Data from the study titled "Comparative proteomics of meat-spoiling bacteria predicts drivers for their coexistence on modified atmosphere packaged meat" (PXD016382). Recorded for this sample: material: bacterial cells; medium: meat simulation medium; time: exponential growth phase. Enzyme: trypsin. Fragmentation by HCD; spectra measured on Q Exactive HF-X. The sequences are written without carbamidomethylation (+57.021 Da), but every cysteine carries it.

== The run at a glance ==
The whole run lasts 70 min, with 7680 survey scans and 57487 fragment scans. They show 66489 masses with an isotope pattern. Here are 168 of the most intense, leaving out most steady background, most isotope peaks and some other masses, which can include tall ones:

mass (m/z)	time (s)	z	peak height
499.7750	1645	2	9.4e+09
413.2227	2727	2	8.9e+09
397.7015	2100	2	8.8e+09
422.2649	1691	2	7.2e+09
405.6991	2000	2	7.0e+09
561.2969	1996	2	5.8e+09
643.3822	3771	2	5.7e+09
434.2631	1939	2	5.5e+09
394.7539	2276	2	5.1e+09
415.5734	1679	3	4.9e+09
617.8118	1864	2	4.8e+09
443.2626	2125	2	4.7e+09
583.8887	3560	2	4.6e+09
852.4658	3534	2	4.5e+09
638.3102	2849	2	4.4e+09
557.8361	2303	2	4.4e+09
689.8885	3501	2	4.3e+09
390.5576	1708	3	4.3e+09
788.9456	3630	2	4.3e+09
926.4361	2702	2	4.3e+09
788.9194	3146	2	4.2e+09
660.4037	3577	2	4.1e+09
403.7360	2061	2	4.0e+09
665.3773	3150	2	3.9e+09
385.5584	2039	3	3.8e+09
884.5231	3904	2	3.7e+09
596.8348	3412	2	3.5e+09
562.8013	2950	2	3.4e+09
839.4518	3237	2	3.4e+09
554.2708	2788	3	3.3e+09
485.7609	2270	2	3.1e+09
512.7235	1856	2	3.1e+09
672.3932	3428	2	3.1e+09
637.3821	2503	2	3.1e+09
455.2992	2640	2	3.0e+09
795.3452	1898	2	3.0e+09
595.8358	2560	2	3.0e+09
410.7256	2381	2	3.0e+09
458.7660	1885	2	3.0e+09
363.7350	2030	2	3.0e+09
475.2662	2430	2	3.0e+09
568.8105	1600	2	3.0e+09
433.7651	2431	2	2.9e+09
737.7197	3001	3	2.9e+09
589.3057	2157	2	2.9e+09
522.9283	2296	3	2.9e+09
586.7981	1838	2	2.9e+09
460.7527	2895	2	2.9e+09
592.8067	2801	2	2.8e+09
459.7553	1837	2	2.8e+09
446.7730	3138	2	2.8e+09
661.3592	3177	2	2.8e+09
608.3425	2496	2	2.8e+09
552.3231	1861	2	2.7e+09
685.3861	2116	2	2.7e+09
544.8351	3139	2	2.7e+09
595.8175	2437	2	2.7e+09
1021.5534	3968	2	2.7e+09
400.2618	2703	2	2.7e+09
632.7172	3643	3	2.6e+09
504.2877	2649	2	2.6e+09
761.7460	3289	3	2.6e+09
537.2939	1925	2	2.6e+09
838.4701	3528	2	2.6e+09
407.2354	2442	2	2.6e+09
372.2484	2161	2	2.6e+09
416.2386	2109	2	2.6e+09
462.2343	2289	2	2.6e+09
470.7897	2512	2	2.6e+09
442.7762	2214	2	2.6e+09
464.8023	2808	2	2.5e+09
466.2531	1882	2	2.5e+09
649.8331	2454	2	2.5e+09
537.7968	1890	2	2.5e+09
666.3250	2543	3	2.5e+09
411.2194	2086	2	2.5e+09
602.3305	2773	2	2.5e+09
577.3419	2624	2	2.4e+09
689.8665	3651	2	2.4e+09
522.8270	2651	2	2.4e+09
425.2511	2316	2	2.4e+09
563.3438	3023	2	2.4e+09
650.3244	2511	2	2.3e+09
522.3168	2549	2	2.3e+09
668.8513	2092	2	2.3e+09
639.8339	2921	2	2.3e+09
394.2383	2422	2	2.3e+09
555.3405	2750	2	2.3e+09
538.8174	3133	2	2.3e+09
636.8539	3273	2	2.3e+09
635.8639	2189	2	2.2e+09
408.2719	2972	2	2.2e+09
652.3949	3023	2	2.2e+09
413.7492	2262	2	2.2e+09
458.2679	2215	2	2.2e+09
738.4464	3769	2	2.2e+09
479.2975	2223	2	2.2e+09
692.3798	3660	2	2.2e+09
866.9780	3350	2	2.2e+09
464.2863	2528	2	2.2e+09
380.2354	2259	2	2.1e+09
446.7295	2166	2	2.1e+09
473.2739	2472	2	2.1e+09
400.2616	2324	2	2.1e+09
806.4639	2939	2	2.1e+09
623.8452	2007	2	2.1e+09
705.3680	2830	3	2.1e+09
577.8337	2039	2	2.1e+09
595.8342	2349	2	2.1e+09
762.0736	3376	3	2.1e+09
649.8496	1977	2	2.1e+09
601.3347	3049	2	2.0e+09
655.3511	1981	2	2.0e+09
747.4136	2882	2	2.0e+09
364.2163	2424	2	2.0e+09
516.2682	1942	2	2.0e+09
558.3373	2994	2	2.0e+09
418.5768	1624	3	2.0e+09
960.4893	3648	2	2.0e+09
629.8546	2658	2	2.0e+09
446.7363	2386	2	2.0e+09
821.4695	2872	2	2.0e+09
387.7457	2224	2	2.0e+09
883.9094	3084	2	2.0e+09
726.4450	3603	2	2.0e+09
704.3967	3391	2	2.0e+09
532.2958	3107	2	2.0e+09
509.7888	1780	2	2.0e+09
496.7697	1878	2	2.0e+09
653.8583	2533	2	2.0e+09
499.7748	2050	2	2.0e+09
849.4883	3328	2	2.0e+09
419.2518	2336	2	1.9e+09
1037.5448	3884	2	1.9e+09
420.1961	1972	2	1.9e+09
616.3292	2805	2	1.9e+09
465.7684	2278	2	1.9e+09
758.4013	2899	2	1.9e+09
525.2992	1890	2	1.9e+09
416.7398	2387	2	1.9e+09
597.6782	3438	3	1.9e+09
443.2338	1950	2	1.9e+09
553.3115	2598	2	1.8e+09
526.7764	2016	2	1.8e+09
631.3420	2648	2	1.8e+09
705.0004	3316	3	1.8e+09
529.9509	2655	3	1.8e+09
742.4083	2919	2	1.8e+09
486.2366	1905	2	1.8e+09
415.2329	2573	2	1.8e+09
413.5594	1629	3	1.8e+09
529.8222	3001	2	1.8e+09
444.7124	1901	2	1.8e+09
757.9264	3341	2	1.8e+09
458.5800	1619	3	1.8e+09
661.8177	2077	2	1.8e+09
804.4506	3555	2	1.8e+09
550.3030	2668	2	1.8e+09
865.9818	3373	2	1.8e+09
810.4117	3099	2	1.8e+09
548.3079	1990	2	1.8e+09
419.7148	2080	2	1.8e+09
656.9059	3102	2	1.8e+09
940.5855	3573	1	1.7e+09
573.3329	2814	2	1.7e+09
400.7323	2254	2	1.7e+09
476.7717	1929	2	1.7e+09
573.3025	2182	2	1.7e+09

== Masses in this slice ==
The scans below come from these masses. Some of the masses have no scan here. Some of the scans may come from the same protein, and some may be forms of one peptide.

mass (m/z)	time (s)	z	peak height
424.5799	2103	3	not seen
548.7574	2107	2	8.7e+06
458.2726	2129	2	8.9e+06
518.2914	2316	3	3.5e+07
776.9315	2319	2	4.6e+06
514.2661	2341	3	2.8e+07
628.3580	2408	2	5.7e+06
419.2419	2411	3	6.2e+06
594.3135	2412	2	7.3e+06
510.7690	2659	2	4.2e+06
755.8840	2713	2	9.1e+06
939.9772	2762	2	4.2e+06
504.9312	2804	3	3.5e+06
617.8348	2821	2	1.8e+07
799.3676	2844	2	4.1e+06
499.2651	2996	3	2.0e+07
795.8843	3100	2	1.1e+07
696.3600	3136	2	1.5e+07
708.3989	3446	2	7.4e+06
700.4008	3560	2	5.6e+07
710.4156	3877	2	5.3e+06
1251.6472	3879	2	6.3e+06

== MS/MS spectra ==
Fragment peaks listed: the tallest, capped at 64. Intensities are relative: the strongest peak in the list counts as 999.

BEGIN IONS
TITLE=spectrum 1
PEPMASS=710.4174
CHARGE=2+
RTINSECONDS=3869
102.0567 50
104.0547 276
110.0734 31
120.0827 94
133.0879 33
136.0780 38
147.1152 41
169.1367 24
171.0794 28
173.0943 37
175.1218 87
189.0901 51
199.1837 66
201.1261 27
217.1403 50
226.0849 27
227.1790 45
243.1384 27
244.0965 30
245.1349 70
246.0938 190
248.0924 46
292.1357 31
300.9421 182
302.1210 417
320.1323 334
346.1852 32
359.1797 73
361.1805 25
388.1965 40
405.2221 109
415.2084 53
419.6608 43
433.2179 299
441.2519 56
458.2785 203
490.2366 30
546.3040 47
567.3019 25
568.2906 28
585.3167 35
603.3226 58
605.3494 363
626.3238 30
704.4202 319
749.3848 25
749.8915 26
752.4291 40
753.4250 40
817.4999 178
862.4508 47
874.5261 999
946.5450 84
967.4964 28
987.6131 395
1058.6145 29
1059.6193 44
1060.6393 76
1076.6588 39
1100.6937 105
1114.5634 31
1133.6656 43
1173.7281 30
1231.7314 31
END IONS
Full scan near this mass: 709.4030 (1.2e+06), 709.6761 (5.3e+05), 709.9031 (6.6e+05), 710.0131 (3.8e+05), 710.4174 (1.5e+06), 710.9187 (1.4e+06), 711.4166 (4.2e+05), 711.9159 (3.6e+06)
Assignments: y1 at 175.1218, y4 at 458.2785, y5 at 605.3494, y6 at 704.4202, y7 at 817.4999, y8 at 874.5261, y9 at 987.6131, y10 at 1100.6937, y11 at 1231.7314, b2 at 189.0901, b3 at 320.1323, b4 at 433.2179, b5 at 546.3040, b6 at 603.3226, y4-NH3 at 441.2519, b2-H2O at 171.0794, b3-H2O at 302.1210, b4-H2O at 415.2084, b6-H2O at 585.3167, a3 at 292.1357, a4 at 405.2221, internal LI-CO at 199.1837, internal ML-CO at 217.1403, internal LI at 227.1790, internal ML at 245.1349, internal TML at 346.1852, Imm-M at 104.0547, Imm-F at 120.0827
Suggested sequence: STMLIGLVFPSVR 0.99
From: LacI family transcriptional regulator (CNY62_08270, A0A1D2K5J4)

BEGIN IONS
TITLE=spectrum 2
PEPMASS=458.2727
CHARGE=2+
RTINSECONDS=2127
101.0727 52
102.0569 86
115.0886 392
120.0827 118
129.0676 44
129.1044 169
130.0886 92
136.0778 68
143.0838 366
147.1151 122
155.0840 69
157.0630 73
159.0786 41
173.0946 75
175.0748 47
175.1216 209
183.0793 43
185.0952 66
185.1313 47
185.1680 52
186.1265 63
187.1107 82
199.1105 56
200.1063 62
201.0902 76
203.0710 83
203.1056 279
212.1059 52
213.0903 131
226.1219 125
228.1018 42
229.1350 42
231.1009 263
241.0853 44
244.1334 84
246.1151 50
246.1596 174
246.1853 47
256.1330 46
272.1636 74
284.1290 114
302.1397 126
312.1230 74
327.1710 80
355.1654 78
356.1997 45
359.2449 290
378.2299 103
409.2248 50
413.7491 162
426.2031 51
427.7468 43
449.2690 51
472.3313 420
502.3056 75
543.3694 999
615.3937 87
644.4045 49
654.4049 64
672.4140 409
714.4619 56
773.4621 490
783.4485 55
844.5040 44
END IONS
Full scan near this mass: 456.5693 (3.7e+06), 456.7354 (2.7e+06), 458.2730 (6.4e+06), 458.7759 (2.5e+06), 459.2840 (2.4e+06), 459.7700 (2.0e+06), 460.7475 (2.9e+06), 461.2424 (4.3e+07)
Assignments: y1 at 175.1216, y2 at 246.1596, y3 at 359.2449, y4 at 472.3313, y5 at 543.3694, y6 at 672.4140, y7 at 773.4621, y8 at 844.5040, b2 at 143.0838, b3 at 244.1334, y2-NH3 at 229.1350, y6-H2O at 654.4049, y7-H2O++ at 378.2299, y8-H2O++ at 413.7491, b3-H2O at 226.1219, b4-H2O at 355.1654, b5-H2O at 426.2031, a2 at 115.0886, precursor-H2O++ at 449.2690, internal AT-H2O at 155.0840, internal AT at 173.0946, internal EA-H2O at 183.0793, internal AL at 185.1313, internal EA at 201.0902, internal TE-CO at 203.1056, internal TE-H2O at 213.0903, internal TE at 231.1009, Imm-E at 102.0569
Suggested sequence: AATEALIAR 0.99
From: LacI family transcriptional regulator (CNY62_08270, A0A1D2K5J4)
Probable co-eluting peptide: SDVINQIK, 2+, precursor 458.76. Ions: y1 at 147.1151, b2 at 203.0710, b3 at 302.1397, y4 at 502.3056, y5 at 615.3937, y6 at 714.4619

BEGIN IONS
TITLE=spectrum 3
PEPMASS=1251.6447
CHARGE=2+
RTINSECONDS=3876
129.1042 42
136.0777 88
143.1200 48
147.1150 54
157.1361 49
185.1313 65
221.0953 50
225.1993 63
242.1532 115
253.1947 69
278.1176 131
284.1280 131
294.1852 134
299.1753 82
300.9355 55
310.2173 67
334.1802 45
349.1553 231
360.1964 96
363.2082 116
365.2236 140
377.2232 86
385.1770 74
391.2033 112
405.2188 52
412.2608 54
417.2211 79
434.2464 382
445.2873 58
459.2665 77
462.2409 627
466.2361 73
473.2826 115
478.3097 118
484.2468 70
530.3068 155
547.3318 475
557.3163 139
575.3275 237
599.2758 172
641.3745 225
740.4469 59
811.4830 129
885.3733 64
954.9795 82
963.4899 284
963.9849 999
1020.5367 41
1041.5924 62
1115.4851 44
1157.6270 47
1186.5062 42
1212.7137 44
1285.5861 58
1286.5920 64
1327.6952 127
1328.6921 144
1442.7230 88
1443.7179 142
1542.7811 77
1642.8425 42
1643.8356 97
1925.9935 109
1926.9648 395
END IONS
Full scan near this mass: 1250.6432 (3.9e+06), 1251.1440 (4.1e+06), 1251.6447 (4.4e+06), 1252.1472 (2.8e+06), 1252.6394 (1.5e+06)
Assignments: none made
Suggested sequence: no reliable match

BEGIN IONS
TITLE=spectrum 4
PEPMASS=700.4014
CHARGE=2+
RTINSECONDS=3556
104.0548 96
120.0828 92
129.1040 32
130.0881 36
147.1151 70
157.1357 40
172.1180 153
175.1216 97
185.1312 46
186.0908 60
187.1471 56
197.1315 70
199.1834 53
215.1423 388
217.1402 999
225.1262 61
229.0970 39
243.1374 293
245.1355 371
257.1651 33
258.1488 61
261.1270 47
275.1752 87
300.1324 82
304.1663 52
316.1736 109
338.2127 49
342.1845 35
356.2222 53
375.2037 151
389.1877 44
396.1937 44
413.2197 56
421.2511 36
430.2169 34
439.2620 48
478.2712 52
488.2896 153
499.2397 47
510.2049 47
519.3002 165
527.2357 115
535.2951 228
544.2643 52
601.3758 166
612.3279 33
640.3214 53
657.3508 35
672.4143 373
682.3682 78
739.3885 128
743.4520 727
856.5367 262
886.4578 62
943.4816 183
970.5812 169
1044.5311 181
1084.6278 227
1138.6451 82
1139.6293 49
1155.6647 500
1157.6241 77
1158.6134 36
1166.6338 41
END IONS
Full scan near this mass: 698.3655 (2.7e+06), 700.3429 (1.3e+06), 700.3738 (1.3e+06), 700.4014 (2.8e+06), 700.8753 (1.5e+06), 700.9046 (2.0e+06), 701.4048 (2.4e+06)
Assignments: y1 at 175.1216, y2 at 304.1663, y3 at 375.2037, y4 at 488.2896, y5 at 601.3758, y6 at 672.4143, y7 at 743.4520, y8 at 856.5367, y9 at 970.5812, y10 at 1084.6278, y11 at 1155.6647, b2 at 245.1355, b3 at 316.1736, b4 at 430.2169, b5 at 544.2643, b6 at 657.3508, y11-NH3 at 1138.6451, b5-NH3 at 527.2357, b6-NH3 at 640.3214, a2 at 217.1402, internal IA-CO at 157.1357, internal IA at 185.1312, internal AN at 186.0908, internal NN at 229.0970, internal ANN at 300.1324, internal NNL at 342.1845, internal IANN at 413.2197, Imm-M at 104.0548
Suggested sequence: MIANNLAALLAER 0.99
From: HTH cro/C1-type domain-containing protein (BTBSAS_10123, A0A1D2LX34)

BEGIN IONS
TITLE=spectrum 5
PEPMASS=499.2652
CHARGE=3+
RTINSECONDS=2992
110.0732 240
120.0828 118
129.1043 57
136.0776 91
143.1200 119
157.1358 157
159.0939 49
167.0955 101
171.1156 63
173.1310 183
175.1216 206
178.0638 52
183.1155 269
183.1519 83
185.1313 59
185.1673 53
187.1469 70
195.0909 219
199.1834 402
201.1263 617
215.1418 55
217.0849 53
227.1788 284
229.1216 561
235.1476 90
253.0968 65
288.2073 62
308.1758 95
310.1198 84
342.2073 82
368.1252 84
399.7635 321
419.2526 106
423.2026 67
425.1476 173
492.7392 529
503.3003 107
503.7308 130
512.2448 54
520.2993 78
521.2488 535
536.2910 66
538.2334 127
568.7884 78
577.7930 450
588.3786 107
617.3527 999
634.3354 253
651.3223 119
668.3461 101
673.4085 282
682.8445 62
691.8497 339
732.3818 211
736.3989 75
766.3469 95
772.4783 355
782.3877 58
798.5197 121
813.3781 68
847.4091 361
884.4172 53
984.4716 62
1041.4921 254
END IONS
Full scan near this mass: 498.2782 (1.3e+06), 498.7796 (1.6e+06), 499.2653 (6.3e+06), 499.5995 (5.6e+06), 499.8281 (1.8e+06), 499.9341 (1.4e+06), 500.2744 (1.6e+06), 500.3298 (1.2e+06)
Assignments: y1 at 175.1216, y2 at 288.2073, y3 at 419.2526, y4 at 520.2993, y5 at 617.3527, y6 at 732.3818, y7 at 847.4091, y8 at 984.4716, y8++ at 492.7392, y9 at 1041.4921, y9++ at 521.2488, y10++ at 577.7930, y11++ at 634.3354, y12++ at 691.8497, b2 at 229.1216, b3 at 342.2073, y9-H2O++ at 512.2448, y10-H2O++ at 568.7884, y12-H2O++ at 682.8445, a2 at 201.1263, internal LG-CO at 143.1200, internal GH-CO at 167.0955, internal LG at 171.1156, internal GH at 195.0909, internal IL-CO at 199.1834, internal IL at 227.1788, internal HD at 253.0968, internal LGH at 308.1758, internal GHD at 310.1198, internal HDD at 368.1252, internal LGHD at 423.2026, internal GHDD at 425.1476, Imm-H at 110.0732
Suggested sequence: LDILGHDDPTMIR 0.99
From: DNA polymerase III PolC-type (polC, A0A1D2JQL0)

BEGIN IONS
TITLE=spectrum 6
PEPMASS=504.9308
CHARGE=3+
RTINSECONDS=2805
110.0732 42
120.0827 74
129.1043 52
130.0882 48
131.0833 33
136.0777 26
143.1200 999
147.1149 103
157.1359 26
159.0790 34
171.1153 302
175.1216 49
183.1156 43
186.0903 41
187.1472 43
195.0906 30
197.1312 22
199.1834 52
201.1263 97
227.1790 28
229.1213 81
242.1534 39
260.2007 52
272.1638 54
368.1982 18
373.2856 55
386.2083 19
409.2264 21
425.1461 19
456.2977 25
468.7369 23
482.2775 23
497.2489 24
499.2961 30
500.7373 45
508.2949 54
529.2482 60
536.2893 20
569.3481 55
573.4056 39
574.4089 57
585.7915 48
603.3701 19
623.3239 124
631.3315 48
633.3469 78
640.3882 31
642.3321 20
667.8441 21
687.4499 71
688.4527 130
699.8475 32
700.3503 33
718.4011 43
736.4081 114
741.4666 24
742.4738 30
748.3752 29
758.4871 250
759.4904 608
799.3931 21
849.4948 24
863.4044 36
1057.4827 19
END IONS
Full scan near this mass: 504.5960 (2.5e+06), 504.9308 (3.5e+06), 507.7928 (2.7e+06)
Assignments: y1 at 175.1216, y4 at 536.2893, y5 at 633.3469, y6 at 748.3752, y7 at 863.4044, y8++ at 500.7373, y9 at 1057.4827, y9++ at 529.2482, y10++ at 585.7915, y11++ at 642.3321, y12++ at 699.8475, b2 at 229.1213, y5-CH4SO at 569.3481, y8-CH4SO++ at 468.7369, y9-CH4SO++ at 497.2489, y12-CH4SO++ at 667.8441, a2 at 201.1263, Imm-H at 110.0732, y12++ isotope at 700.3503
Suggested sequence: LDILGHDDPTM[Oxidation]IR at M+1 0.90
From: DNA polymerase III PolC-type (polC, A0A1D2JQL0)

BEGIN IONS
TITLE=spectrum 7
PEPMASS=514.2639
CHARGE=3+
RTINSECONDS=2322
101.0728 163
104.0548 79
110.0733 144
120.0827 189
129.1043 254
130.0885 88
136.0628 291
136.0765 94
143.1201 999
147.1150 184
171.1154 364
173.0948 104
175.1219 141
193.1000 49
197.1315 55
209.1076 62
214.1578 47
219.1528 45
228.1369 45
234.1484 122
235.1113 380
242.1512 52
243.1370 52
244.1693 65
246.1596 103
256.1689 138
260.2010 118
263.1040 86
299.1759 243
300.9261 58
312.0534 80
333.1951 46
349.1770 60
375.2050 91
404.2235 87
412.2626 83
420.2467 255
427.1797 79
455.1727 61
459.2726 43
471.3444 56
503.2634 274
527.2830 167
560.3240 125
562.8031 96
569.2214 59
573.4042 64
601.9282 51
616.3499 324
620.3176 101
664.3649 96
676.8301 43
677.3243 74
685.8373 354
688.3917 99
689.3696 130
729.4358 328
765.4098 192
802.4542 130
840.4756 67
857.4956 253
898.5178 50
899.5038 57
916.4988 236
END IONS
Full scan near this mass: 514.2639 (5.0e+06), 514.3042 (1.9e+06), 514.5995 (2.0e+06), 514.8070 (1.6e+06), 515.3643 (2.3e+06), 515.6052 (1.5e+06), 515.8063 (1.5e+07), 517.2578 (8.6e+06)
Assignments: y1 at 175.1219, y4 at 459.2726, y5 at 560.3240, y6 at 689.3696, y7 at 802.4542, y8 at 916.4988, y9++ at 527.2830, y10++ at 562.8031, y11++ at 620.3176, y12++ at 685.8373, b2 at 171.1154, y12-H2O++ at 676.8301, y12-NH3++ at 677.3243, a2 at 143.1201, Imm-M at 104.0548, Imm-H at 110.0733
Suggested sequence: AVMDAHNLETNGIR 0.99
From: LacI family transcriptional regulator (CNY62_08270, A0A1D2K5J4)
Probable co-eluting peptide: AVQLIQEAR, 2+, precursor 514.31. Ions: y2 at 246.1596, b3 at 299.1759, y3 at 375.2050, b4 at 412.2626, y4 at 503.2634, y5 at 616.3499, y6 at 729.4358, y7 at 857.4956

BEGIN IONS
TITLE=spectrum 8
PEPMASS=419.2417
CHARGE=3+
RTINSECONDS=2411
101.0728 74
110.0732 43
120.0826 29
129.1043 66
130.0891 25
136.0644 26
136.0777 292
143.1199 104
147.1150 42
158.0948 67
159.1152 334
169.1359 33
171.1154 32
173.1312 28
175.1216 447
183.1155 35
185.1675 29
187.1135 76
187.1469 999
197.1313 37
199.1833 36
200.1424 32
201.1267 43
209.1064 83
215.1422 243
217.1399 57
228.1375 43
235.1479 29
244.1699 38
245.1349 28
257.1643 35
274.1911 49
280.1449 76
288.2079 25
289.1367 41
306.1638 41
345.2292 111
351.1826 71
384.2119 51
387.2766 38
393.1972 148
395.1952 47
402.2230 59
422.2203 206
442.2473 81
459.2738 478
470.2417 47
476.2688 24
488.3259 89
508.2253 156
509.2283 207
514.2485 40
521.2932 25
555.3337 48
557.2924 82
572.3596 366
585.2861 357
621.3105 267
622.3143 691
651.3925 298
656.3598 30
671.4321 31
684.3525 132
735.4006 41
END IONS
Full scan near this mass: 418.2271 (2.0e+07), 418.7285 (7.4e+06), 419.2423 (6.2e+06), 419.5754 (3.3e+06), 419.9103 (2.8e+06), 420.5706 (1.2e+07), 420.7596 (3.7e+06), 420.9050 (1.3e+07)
Assignments: y1 at 175.1216, y2 at 274.1911, y3 at 345.2292, y4 at 459.2738, y5 at 572.3596, y6 at 671.4321, b2 at 209.1064, b3 at 280.1449, b4 at 351.1826, b5 at 422.2203, b6 at 585.2861, b7 at 684.3525, y1-NH3 at 158.0948, y2-NH3 at 257.1643, y4-NH3 at 442.2473, y5-NH3 at 555.3337, a6 at 557.2924, a7 at 656.3598, Imm-H at 110.0732, Imm-Y at 136.0777
Suggested sequence: AHAAAYVLNAVR 0.99
From: DNA polymerase III PolC-type (polC, A0A1D2JQL0)

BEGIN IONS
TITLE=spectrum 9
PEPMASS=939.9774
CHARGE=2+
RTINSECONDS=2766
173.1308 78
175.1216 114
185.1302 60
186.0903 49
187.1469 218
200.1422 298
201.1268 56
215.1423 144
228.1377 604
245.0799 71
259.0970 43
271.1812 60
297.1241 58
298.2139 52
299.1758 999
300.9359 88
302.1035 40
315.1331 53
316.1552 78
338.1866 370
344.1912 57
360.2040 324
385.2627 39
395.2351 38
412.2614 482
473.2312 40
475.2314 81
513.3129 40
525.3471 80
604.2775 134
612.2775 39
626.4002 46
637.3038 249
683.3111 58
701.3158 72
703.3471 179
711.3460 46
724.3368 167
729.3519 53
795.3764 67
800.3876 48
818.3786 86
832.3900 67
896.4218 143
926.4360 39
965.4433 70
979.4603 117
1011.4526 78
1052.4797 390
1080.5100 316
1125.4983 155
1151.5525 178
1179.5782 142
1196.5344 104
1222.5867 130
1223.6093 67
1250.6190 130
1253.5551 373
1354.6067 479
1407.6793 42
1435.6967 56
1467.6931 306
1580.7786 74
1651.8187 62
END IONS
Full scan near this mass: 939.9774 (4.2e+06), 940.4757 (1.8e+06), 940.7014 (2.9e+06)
Assignments: y1 at 175.1216, y2 at 338.1866, y5 at 637.3038, y6 at 724.3368, y7 at 795.3764, y8 at 896.4218, y9 at 1011.4526, y10 at 1125.4983, y11 at 1196.5344, y12 at 1253.5551, y13 at 1354.6067, y14 at 1467.6931, y15 at 1580.7786, y16 at 1651.8187, b2 at 228.1377, b3 at 299.1758, b4 at 412.2614, b5 at 525.3471, b6 at 626.4002, b4-NH3 at 395.2351, a2 at 200.1422, a3 at 271.1812, internal IA at 185.1302, internal AN at 186.0903, internal IT-CO at 187.1469, internal IT at 215.1423
Suggested sequence: NIAIITGANDTASPSDYR 0.99
From: LacI family transcriptional regulator (CNY62_08270, A0A1D2K5J4)

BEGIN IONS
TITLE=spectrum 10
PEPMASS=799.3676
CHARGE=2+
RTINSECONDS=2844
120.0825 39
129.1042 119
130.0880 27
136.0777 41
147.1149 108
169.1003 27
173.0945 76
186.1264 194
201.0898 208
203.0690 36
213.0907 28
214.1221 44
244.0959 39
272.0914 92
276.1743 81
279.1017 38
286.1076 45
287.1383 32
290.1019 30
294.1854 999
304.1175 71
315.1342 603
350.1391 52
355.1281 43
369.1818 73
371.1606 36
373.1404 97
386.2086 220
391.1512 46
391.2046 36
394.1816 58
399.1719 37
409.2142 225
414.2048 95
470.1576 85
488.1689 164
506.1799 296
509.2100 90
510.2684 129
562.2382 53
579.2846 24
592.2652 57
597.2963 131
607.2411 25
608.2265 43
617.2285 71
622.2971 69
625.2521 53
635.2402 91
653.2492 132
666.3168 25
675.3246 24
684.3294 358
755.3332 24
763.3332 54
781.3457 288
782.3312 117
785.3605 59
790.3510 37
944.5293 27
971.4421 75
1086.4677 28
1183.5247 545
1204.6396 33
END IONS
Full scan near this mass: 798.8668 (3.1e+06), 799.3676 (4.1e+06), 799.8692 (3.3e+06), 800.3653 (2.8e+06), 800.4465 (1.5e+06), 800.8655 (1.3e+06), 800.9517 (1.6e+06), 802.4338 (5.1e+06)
Assignments: y1 at 147.1149, y3 at 394.1816, y4 at 509.2100, y5 at 622.2971, y6 at 785.3605, y7 at 971.4421, y8 at 1086.4677, y9 at 1183.5247, y9++ at 592.2652, b2 at 201.0898, b3 at 315.1342, b4 at 414.2048, y1-H2O at 129.1042, y1-NH3 at 130.0880, a2 at 173.0945, a3 at 287.1383, a4 at 386.2086, precursor-NH3++ at 790.3510, internal PDW at 399.1719, internal PDWY at 562.2382, internal PDWYI at 675.3246, Imm-Y at 136.0777
Suggested sequence: AENVPDWYIDSCK at M+1 0.99
From: DNA polymerase III PolC-type (polC, A0A1D2JQL0)

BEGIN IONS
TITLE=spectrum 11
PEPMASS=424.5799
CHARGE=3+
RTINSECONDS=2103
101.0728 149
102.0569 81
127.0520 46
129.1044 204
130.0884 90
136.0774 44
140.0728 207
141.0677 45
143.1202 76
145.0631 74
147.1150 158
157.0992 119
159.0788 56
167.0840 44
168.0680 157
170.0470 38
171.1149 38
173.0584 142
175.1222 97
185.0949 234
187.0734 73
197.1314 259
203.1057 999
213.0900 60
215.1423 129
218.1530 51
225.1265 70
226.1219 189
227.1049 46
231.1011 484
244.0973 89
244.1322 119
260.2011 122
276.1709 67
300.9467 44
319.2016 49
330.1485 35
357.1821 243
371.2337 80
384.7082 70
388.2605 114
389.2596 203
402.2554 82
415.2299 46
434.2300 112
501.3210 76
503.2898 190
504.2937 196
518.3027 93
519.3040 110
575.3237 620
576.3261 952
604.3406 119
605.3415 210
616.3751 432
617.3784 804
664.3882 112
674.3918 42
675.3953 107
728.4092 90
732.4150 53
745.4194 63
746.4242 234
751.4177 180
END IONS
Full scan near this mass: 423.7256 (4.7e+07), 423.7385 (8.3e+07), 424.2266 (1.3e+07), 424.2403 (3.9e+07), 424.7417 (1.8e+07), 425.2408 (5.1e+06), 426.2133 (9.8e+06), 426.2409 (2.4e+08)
Assignments: y1 at 147.1150, y2 at 260.2011, y3 at 388.2605, y4 at 503.2898, b3 at 371.2337, y1-H2O at 129.1044, y1-NH3 at 130.0884, b5-H2O++ at 319.2016, b7-NH3++ at 434.2300, Imm-Q at 101.0728, Imm-E at 102.0569
Suggested sequence: KIEQRNDQLK 0.80
From: Peptidoglycan DD-metalloendopeptidase family protein (MX635_02610, A0A2R8A3V0, Carnobacterium divergens), if the peptide is right

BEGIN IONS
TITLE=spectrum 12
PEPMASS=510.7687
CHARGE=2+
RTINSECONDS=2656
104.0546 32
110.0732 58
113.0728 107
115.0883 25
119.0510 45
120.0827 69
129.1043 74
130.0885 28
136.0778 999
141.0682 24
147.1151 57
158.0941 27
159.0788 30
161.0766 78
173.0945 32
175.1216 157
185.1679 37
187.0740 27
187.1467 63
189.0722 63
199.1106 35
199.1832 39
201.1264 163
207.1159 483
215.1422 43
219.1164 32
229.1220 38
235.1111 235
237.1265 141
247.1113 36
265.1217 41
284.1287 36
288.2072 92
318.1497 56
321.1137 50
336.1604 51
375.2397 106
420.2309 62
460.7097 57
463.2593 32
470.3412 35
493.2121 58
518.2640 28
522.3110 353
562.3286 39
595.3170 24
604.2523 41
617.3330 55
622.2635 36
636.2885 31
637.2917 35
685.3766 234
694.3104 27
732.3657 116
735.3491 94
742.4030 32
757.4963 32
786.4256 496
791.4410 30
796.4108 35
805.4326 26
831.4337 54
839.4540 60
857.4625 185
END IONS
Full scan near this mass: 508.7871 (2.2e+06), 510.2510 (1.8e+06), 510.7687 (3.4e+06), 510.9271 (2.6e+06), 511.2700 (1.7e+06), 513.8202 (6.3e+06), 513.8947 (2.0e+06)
Assignments: y1 at 175.1216, y3 at 375.2397, y4 at 522.3110, y5 at 685.3766, y6 at 786.4256, y7 at 857.4625, b2 at 235.1111, b3 at 336.1604, y1-NH3 at 158.0941, y7-H2O at 839.4540, y7-H2O++ at 420.2309, b3-H2O at 318.1497, a2 at 207.1159, internal AT at 173.0945, internal TV at 201.1264, internal TY-CO at 237.1265, internal TY-H2O at 247.1113, internal TY at 265.1217, Imm-F at 120.0827, Imm-Y at 136.0778
Suggested sequence: YATYFTVR 0.99
From: DNA polymerase III PolC-type (polC, A0A1D2JQL0)

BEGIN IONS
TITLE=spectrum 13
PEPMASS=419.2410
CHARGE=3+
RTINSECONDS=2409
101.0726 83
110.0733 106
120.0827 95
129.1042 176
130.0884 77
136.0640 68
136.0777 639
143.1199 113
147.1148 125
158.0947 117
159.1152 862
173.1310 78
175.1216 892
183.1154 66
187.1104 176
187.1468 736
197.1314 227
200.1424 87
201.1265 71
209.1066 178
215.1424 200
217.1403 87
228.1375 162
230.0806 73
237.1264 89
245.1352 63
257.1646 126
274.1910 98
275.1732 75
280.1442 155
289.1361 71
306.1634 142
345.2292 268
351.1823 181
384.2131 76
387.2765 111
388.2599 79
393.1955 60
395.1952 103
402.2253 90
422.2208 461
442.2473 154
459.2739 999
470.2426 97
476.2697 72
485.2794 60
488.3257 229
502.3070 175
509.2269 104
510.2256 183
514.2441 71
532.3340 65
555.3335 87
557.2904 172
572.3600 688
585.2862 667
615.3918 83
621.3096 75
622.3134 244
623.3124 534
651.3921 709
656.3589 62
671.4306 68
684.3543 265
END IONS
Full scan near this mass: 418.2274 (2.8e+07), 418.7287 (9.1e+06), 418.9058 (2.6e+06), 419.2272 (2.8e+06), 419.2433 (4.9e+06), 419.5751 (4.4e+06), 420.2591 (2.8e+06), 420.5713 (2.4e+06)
The same precursor as scan 8 and at about the same time. Shared peaks include scan 8's b6, b7, y1, y2, y3, y4, y5 and y6.
Assignments: y1 at 175.1216, y2 at 274.1910, y3 at 345.2292, y4 at 459.2739, y5 at 572.3600, y6 at 671.4306, b2 at 209.1066, b3 at 280.1442, b4 at 351.1823, b5 at 422.2208, b6 at 585.2862, b7 at 684.3543, y1-NH3 at 158.0947, y2-NH3 at 257.1646, y4-NH3 at 442.2473, y5-NH3 at 555.3335, a6 at 557.2904, a7 at 656.3589, internal LN-CO at 200.1424, internal LN at 228.1375, Imm-H at 110.0733, Imm-Y at 136.0777
Suggested sequence: AHAAAYVLNAVR 0.99
From: DNA polymerase III PolC-type (polC, A0A1D2JQL0)

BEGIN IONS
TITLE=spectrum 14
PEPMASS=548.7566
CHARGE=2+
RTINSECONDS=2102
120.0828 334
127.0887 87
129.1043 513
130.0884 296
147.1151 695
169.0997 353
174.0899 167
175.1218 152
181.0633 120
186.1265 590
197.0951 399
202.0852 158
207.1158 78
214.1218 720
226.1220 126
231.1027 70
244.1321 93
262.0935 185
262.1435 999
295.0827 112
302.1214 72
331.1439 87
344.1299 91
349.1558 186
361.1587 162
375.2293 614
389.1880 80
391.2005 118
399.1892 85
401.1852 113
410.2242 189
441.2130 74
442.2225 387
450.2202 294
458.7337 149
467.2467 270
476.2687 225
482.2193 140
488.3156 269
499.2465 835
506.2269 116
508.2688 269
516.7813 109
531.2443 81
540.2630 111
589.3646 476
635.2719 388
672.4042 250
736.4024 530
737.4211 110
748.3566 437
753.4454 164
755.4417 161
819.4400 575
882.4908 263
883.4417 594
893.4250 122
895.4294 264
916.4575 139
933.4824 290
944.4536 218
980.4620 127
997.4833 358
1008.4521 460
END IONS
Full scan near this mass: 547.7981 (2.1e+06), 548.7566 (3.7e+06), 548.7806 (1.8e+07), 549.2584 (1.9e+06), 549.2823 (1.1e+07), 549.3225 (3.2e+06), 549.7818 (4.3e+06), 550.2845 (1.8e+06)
Assignments: y1 at 175.1218, y3 at 391.2005, y4 at 506.2269, y5 at 635.2719, y6 at 748.3566, y7 at 895.4294, b2 at 202.0852, b3 at 349.1558, b3-H2O at 331.1439, a2 at 174.0899, Imm-F at 120.0828
Suggested sequence: NSFIEDSER 0.90
From: Putative membrane protease (yhaJ, A0A1D2JT79)
Probable co-eluting peptide: VNM[Oxidation]M[Oxidation]TLLDK, 2+, precursor 548.78. Ions: y1 at 147.1151, b2 at 214.1218, y2 at 262.1435, b3 at 361.1587, y3 at 375.2293, y4 at 488.3156, y5 at 589.3646, y6 at 736.4024, y7 at 883.4417, y8 at 997.4833

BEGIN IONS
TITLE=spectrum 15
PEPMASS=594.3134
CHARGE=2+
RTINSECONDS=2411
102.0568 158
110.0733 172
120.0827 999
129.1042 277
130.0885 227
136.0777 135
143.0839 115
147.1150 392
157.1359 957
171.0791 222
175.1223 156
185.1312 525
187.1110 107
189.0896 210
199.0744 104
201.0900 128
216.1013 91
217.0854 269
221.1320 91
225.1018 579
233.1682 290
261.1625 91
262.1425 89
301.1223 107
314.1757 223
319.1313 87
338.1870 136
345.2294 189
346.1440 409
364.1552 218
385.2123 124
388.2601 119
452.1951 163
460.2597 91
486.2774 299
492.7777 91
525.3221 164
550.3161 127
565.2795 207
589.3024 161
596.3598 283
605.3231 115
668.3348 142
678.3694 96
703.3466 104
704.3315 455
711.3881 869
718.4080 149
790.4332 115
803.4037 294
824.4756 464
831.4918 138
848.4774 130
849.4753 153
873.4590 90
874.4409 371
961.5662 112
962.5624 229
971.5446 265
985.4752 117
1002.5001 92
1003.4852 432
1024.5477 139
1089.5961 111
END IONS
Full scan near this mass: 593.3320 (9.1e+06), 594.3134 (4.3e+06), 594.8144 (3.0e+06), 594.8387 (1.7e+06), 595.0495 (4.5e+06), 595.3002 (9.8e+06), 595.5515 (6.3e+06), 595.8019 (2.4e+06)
Assignments: y1 at 147.1150, y8 at 824.4756, y9 at 971.5446, y9++ at 486.2774, b2 at 217.0854, b3 at 364.1552, y1-H2O at 129.1042, y1-NH3 at 130.0885, b2-H2O at 199.0744, b3-H2O at 346.1440, a1 at 102.0568, a2 at 189.0896, Imm-H at 110.0733, Imm-F at 120.0827
Suggested sequence: ESFAASPTHLK 0.55
From: Beta-lactamase-related domain-containing protein (CKN69_05765, A0A7Z8CYU7, Carnobacterium divergens), if the peptide is right

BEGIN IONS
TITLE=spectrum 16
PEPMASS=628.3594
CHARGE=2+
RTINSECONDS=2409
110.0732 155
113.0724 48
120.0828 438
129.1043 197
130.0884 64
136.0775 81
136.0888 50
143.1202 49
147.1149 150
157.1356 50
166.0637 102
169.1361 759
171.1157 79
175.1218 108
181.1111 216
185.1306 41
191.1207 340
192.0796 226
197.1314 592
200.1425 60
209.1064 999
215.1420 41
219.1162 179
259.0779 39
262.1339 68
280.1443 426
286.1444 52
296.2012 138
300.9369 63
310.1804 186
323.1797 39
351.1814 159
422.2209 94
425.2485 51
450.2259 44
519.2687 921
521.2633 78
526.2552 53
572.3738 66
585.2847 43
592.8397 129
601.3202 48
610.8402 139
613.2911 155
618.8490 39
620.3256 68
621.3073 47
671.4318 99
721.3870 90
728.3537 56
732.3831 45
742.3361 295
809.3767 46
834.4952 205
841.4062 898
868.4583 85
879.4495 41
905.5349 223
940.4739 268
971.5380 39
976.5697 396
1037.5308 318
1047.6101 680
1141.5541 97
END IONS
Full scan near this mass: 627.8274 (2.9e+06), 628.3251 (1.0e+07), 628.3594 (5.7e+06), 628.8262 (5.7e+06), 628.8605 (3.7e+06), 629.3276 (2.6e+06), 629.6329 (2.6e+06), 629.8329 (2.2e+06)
Same neutral mass as scan 8, at another charge and at about the same time. Recurring here: that scan's b2, b3, b4, b5, b6, y1 and y6.
Assignments: y1 at 175.1218, y6 at 671.4318, y7 at 834.4952, y8 at 905.5349, y9 at 976.5697, y10 at 1047.6101, y11++ at 592.8397, b2 at 209.1064, b3 at 280.1443, b4 at 351.1814, b5 at 422.2209, b6 at 585.2847, b3-H2O at 262.1339, a2 at 181.1111, Imm-H at 110.0732, Imm-Y at 136.0775
Suggested sequence: AHAAAYVLNAVR 0.99
From: DNA polymerase III PolC-type (polC, A0A1D2JQL0)
Probable co-eluting peptide: IGDTFTVASSEK, 2+, precursor 627.82. Ions: y1 at 147.1149, b2 at 171.1157, b3 at 286.1444, y4 at 450.2259, y5 at 521.2633, y7 at 721.3870, y8 at 868.4583, y11 at 1141.5541

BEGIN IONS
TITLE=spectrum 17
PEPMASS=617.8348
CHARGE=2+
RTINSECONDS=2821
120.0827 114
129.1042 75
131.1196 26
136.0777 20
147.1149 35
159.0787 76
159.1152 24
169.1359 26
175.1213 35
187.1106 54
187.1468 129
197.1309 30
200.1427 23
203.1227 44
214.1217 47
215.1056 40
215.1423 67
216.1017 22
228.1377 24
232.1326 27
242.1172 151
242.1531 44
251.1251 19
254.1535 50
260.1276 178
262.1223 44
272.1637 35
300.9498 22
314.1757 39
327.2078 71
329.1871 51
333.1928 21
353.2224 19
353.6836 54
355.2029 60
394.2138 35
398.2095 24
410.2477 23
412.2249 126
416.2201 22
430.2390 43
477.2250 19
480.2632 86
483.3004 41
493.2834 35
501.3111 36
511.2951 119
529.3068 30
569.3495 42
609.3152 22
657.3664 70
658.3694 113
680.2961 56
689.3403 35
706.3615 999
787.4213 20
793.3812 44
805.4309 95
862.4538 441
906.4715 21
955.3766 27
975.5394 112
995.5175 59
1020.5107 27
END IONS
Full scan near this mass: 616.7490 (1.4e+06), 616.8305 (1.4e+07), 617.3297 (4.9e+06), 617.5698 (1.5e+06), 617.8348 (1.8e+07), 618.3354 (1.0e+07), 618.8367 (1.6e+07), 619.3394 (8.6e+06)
Assignments: y1 at 175.1213, y3 at 333.1928, y4 at 480.2632, y6 at 706.3615, y6++ at 353.6836, y7 at 805.4309, y8 at 862.4538, y9 at 975.5394, b2 at 159.0787, b3 at 260.1276, b5 at 430.2390, b6 at 529.3068, y6-NH3 at 689.3403, y7-H2O at 787.4213, y7-H2O++ at 394.2138, b3-H2O at 242.1172, b4-H2O at 355.2029, b5-H2O at 412.2249, b6-H2O at 511.2951, a3 at 232.1326, a6 at 501.3111, precursor-NH3++ at 609.3152, internal VP-CO at 169.1359, internal VP at 197.1309, internal GVP at 254.1535, internal GTL at 272.1637, Imm-F at 120.0827
Suggested sequence: TGTLGVPEFGTR 0.99
From: DNA polymerase III PolC-type (polC, A0A1D2JQL0)
Probable co-eluting peptide: TLNLIGNCMAK, 2+, precursor 617.83. Ions: y1 at 147.1149, b2 at 215.1423, b3 at 329.1871, y6 at 680.2961, y7 at 793.3812, y8 at 906.4715, y9 at 1020.5107

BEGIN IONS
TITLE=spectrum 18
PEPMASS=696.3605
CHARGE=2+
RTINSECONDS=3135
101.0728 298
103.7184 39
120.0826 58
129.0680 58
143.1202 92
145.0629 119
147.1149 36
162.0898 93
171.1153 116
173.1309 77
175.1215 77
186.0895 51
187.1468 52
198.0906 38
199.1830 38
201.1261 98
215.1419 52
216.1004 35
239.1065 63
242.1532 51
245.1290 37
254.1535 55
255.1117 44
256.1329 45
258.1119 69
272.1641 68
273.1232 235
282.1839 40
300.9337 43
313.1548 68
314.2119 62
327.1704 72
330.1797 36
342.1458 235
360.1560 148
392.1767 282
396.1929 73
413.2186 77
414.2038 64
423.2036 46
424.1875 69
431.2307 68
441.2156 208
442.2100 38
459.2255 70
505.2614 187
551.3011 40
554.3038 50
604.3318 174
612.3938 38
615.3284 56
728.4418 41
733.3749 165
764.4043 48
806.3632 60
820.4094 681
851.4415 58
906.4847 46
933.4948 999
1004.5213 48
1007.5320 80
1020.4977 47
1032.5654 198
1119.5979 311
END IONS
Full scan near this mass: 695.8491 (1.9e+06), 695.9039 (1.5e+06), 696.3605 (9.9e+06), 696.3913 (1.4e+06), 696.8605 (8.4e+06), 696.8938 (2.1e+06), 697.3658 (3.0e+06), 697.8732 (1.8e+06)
Assignments: y1 at 175.1215, y3 at 392.1767, y4 at 505.2614, y5 at 604.3318, y6 at 733.3749, y7 at 820.4094, y8 at 933.4948, y9 at 1032.5654, y10 at 1119.5979, b2 at 145.0629, b3 at 273.1232, b4 at 360.1560, b5 at 459.2255, y10-H2O++ at 551.3011, y11-H2O++ at 615.3284, b3-H2O at 255.1117, b4-H2O at 342.1458, b5-H2O at 441.2156, b6-H2O at 554.3038, a3 at 245.1290, a5 at 431.2307, internal IG-CO at 143.1202, internal IG at 171.1153, internal LS-CO at 173.1309, internal GQ at 186.0895, internal QS-H2O at 198.0906, internal LS at 201.1261, internal QS at 216.1004, Imm-Q at 101.0728
Suggested sequence: SGQSVLSEVIGCR 0.99
From: DNA polymerase III PolC-type (polC, A0A1D2JQL0)

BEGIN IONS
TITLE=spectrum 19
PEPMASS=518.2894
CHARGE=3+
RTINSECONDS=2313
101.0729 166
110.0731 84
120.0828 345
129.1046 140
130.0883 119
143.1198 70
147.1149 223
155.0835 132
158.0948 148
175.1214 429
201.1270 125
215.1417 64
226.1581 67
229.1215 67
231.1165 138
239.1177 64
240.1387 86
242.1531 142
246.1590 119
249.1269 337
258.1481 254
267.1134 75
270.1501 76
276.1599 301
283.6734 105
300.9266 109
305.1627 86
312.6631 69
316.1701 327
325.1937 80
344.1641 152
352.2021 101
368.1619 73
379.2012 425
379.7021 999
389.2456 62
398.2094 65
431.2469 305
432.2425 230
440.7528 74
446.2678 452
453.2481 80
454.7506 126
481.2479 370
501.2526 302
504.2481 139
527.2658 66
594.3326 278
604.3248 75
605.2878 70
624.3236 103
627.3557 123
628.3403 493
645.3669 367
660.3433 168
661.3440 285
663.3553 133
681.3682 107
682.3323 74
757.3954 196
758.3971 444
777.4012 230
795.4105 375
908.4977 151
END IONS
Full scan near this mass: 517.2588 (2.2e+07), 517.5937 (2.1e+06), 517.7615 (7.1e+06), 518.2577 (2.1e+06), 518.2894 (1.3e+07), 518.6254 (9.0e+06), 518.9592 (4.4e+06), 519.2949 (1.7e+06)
Assignments: y1 at 147.1149, y2 at 276.1599, y3 at 389.2456, y4 at 446.2678, y6 at 645.3669, b2 at 215.1417, b3 at 352.2021, b4 at 481.2479, b5 at 594.3326, b6 at 681.3682, b7 at 795.4105, b7++ at 398.2094, b8 at 908.4977, b8++ at 454.7506, y1-H2O at 129.1046, y1-NH3 at 130.0883, y2-H2O at 258.1481, y6-H2O at 627.3557, y6-NH3 at 628.3403, b6-H2O at 663.3553, b7-H2O at 777.4012, internal AGI at 242.1531, internal THE at 368.1619, Imm-Q at 101.0729, Imm-H at 110.0731
Suggested sequence: ITHEISNLQAGIEK 0.99
From: HTH cro/C1-type domain-containing protein (BTBSAS_10123, A0A1D2LX34)

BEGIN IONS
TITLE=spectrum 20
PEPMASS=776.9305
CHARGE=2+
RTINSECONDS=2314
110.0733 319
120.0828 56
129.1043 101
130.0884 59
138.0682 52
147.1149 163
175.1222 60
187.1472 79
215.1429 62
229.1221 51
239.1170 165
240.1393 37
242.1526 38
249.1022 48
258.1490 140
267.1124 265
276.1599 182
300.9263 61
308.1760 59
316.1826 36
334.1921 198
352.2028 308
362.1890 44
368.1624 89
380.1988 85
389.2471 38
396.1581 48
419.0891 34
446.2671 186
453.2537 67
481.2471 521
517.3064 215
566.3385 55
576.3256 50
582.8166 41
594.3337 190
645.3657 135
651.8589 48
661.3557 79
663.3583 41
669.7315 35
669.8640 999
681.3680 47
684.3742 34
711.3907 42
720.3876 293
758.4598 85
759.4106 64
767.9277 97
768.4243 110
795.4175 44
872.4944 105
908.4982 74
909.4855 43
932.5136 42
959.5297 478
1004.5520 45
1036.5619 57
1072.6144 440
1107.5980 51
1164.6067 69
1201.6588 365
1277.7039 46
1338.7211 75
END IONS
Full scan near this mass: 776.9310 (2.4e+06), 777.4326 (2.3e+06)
The same neutral mass as scan 19, in a different charge state and at about the same time. Shared peaks include scan 19's b6, b7, b8, y1, y2, y3, y4 and y6.
Assignments: y1 at 147.1149, y2 at 276.1599, y3 at 389.2471, y4 at 446.2671, y5 at 517.3064, y6 at 645.3657, y8 at 872.4944, y9 at 959.5297, y10 at 1072.6144, y11 at 1201.6588, y12 at 1338.7211, y12++ at 669.8640, y13++ at 720.3876, b2 at 215.1429, b3 at 352.2028, b4 at 481.2471, b5 at 594.3337, b6 at 681.3680, b7 at 795.4175, b8 at 908.4982, b9 at 1036.5619, b10 at 1107.5980, b11++ at 582.8166, b12 at 1277.7039, y1-H2O at 129.1043, y1-NH3 at 130.0884, y2-H2O at 258.1490, y12-NH3++ at 661.3557, b3-H2O at 334.1921, b5-H2O at 576.3256, b6-H2O at 663.3583, a2 at 187.1472, a4 at 453.2537, a5 at 566.3385, precursor-H2O++ at 767.9277, precursor-NH3++ at 768.4243, internal TH at 239.1170, internal LQ at 242.1526, internal HE-H2O at 249.1022, internal HE at 267.1124, internal HEI-H2O at 362.1890, internal THE at 368.1624, internal HEI at 380.1988, Imm-H at 110.0733
Suggested sequence: ITHEISNLQAGIEK 0.99
From: HTH cro/C1-type domain-containing protein (BTBSAS_10123, A0A1D2LX34)

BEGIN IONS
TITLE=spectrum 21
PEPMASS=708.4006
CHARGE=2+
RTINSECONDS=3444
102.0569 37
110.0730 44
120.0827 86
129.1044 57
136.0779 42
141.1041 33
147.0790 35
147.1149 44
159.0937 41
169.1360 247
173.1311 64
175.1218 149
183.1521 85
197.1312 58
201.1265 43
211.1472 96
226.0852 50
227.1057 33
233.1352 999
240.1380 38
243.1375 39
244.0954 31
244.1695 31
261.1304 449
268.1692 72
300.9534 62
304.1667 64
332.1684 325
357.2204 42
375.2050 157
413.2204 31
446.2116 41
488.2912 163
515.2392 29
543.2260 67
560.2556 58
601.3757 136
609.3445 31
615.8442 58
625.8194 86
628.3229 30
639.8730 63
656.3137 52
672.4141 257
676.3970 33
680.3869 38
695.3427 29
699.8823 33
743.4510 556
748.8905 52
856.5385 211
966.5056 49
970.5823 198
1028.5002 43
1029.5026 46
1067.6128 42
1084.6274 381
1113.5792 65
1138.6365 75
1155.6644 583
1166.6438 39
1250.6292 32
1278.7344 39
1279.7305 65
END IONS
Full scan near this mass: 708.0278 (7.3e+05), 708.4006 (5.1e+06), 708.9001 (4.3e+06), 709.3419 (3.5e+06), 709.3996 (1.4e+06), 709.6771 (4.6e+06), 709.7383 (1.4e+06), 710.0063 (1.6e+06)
Against scan 4, the neutral mass is about 16.00 Da heavier. The peaks in common include scan 4's y4, y5, y6, y7, y8, y9, y10 and y11. Shifted by that mass: scan 4's b2 to 261.1304, b3 to 332.1684, b4 to 446.2116, b5 to 560.2556.
Assignments: y1 at 175.1218, y2 at 304.1667, y3 at 375.2050, y4 at 488.2912, y5 at 601.3757, y6 at 672.4141, y7 at 743.4510, y8 at 856.5385, y9 at 970.5823, y10 at 1084.6274, y11 at 1155.6644, b2 at 261.1304, b3 at 332.1684, b4 at 446.2116, b5 at 560.2556, y11-NH3 at 1138.6365, b2-CH4SO at 197.1312, b3-CH4SO at 268.1692, b5-NH3 at 543.2260, b6-CH4SO at 609.3445, b6-NH3 at 656.3137, b7-CH4SO at 680.3869, a2 at 233.1352, precursor-CH4SO++ at 676.3970, precursor-NH3++ at 699.8823, internal IANN at 413.2204, Imm-E at 102.0569
Suggested sequence: M[Oxidation]IANNLAALLAER 0.99
From: HTH cro/C1-type domain-containing protein (BTBSAS_10123, A0A1D2LX34)
Probable co-eluting peptide: ENGDDVFVHFSAIQSEGFK, 3+, precursor 709.34. Ions: y1 at 147.1149, b2 at 244.0954, y6 at 695.3427, y9 at 966.5056, y10 at 1113.5792, y11 at 1250.6292

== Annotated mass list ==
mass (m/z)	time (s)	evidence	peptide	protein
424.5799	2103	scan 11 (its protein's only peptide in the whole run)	KIEQRNDQLK (uncertain)	Peptidoglycan DD-metalloendopeptidase family protein (A0A2R8A3V0), if the peptide is right (rests on one peptide)
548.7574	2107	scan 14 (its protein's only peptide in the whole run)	NSFIEDSER	yhaJ (rests on one peptide)
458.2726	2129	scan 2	AATEALIAR	LacI family transcriptional regulator (A0A1D2K5J4)
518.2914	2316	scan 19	ITHEISNLQAGIEK	HTH cro/C1-type domain-containing protein (A0A1D2LX34)
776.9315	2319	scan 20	ITHEISNLQAGIEK	HTH cro/C1-type domain-containing protein (A0A1D2LX34)
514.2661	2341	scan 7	AVMDAHNLETNGIR	LacI family transcriptional regulator (A0A1D2K5J4)
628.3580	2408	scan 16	AHAAAYVLNAVR	polC
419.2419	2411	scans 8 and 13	AHAAAYVLNAVR	polC
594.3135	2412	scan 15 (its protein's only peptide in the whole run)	ESFAASPTHLK (uncertain)	Beta-lactamase-related domain-containing protein (A0A7Z8CYU7), if the peptide is right (rests on one peptide)
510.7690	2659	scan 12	YATYFTVR	polC
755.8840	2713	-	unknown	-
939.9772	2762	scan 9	NIAIITGANDTASPSDYR	LacI family transcriptional regulator (A0A1D2K5J4)
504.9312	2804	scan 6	LDILGHDDPTM[Oxidation]IR at M+1	polC
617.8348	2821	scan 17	TGTLGVPEFGTR	polC
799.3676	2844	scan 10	AENVPDWYIDSCK at M+1	polC
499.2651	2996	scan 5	LDILGHDDPTMIR	polC
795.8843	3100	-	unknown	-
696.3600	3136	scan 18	SGQSVLSEVIGCR	polC
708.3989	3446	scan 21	M[Oxidation]IANNLAALLAER	HTH cro/C1-type domain-containing protein (A0A1D2LX34)
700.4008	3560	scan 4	MIANNLAALLAER	HTH cro/C1-type domain-containing protein (A0A1D2LX34)
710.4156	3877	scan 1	STMLIGLVFPSVR	LacI family transcriptional regulator (A0A1D2K5J4)
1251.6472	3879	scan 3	unknown	-

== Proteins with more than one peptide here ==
- Scans 1, 2, 7 and 9: 4 peptides of LacI family transcriptional regulator (CNY62_08270, A0A1D2K5J4). These scans cover residues 59-71, 163-171, 175-192 and 198-211 of its 326 residues.
- Scans 4, 19, 20 and 21: 2 peptides of HTH cro/C1-type domain-containing protein (BTBSAS_10123, A0A1D2LX34). These scans cover residues 1-13 and 71-84 of its 202 residues.
- Scans 5, 6, 8, 10, 12, 13, 16, 17 and 18: 6 peptides of DNA polymerase III PolC-type (polC, A0A1D2JQL0). These scans cover residues 1092-1104, 1145-1156, 1196-1208, 1248-1260, 1269-1280 and 1293-1300 of its 1439 residues.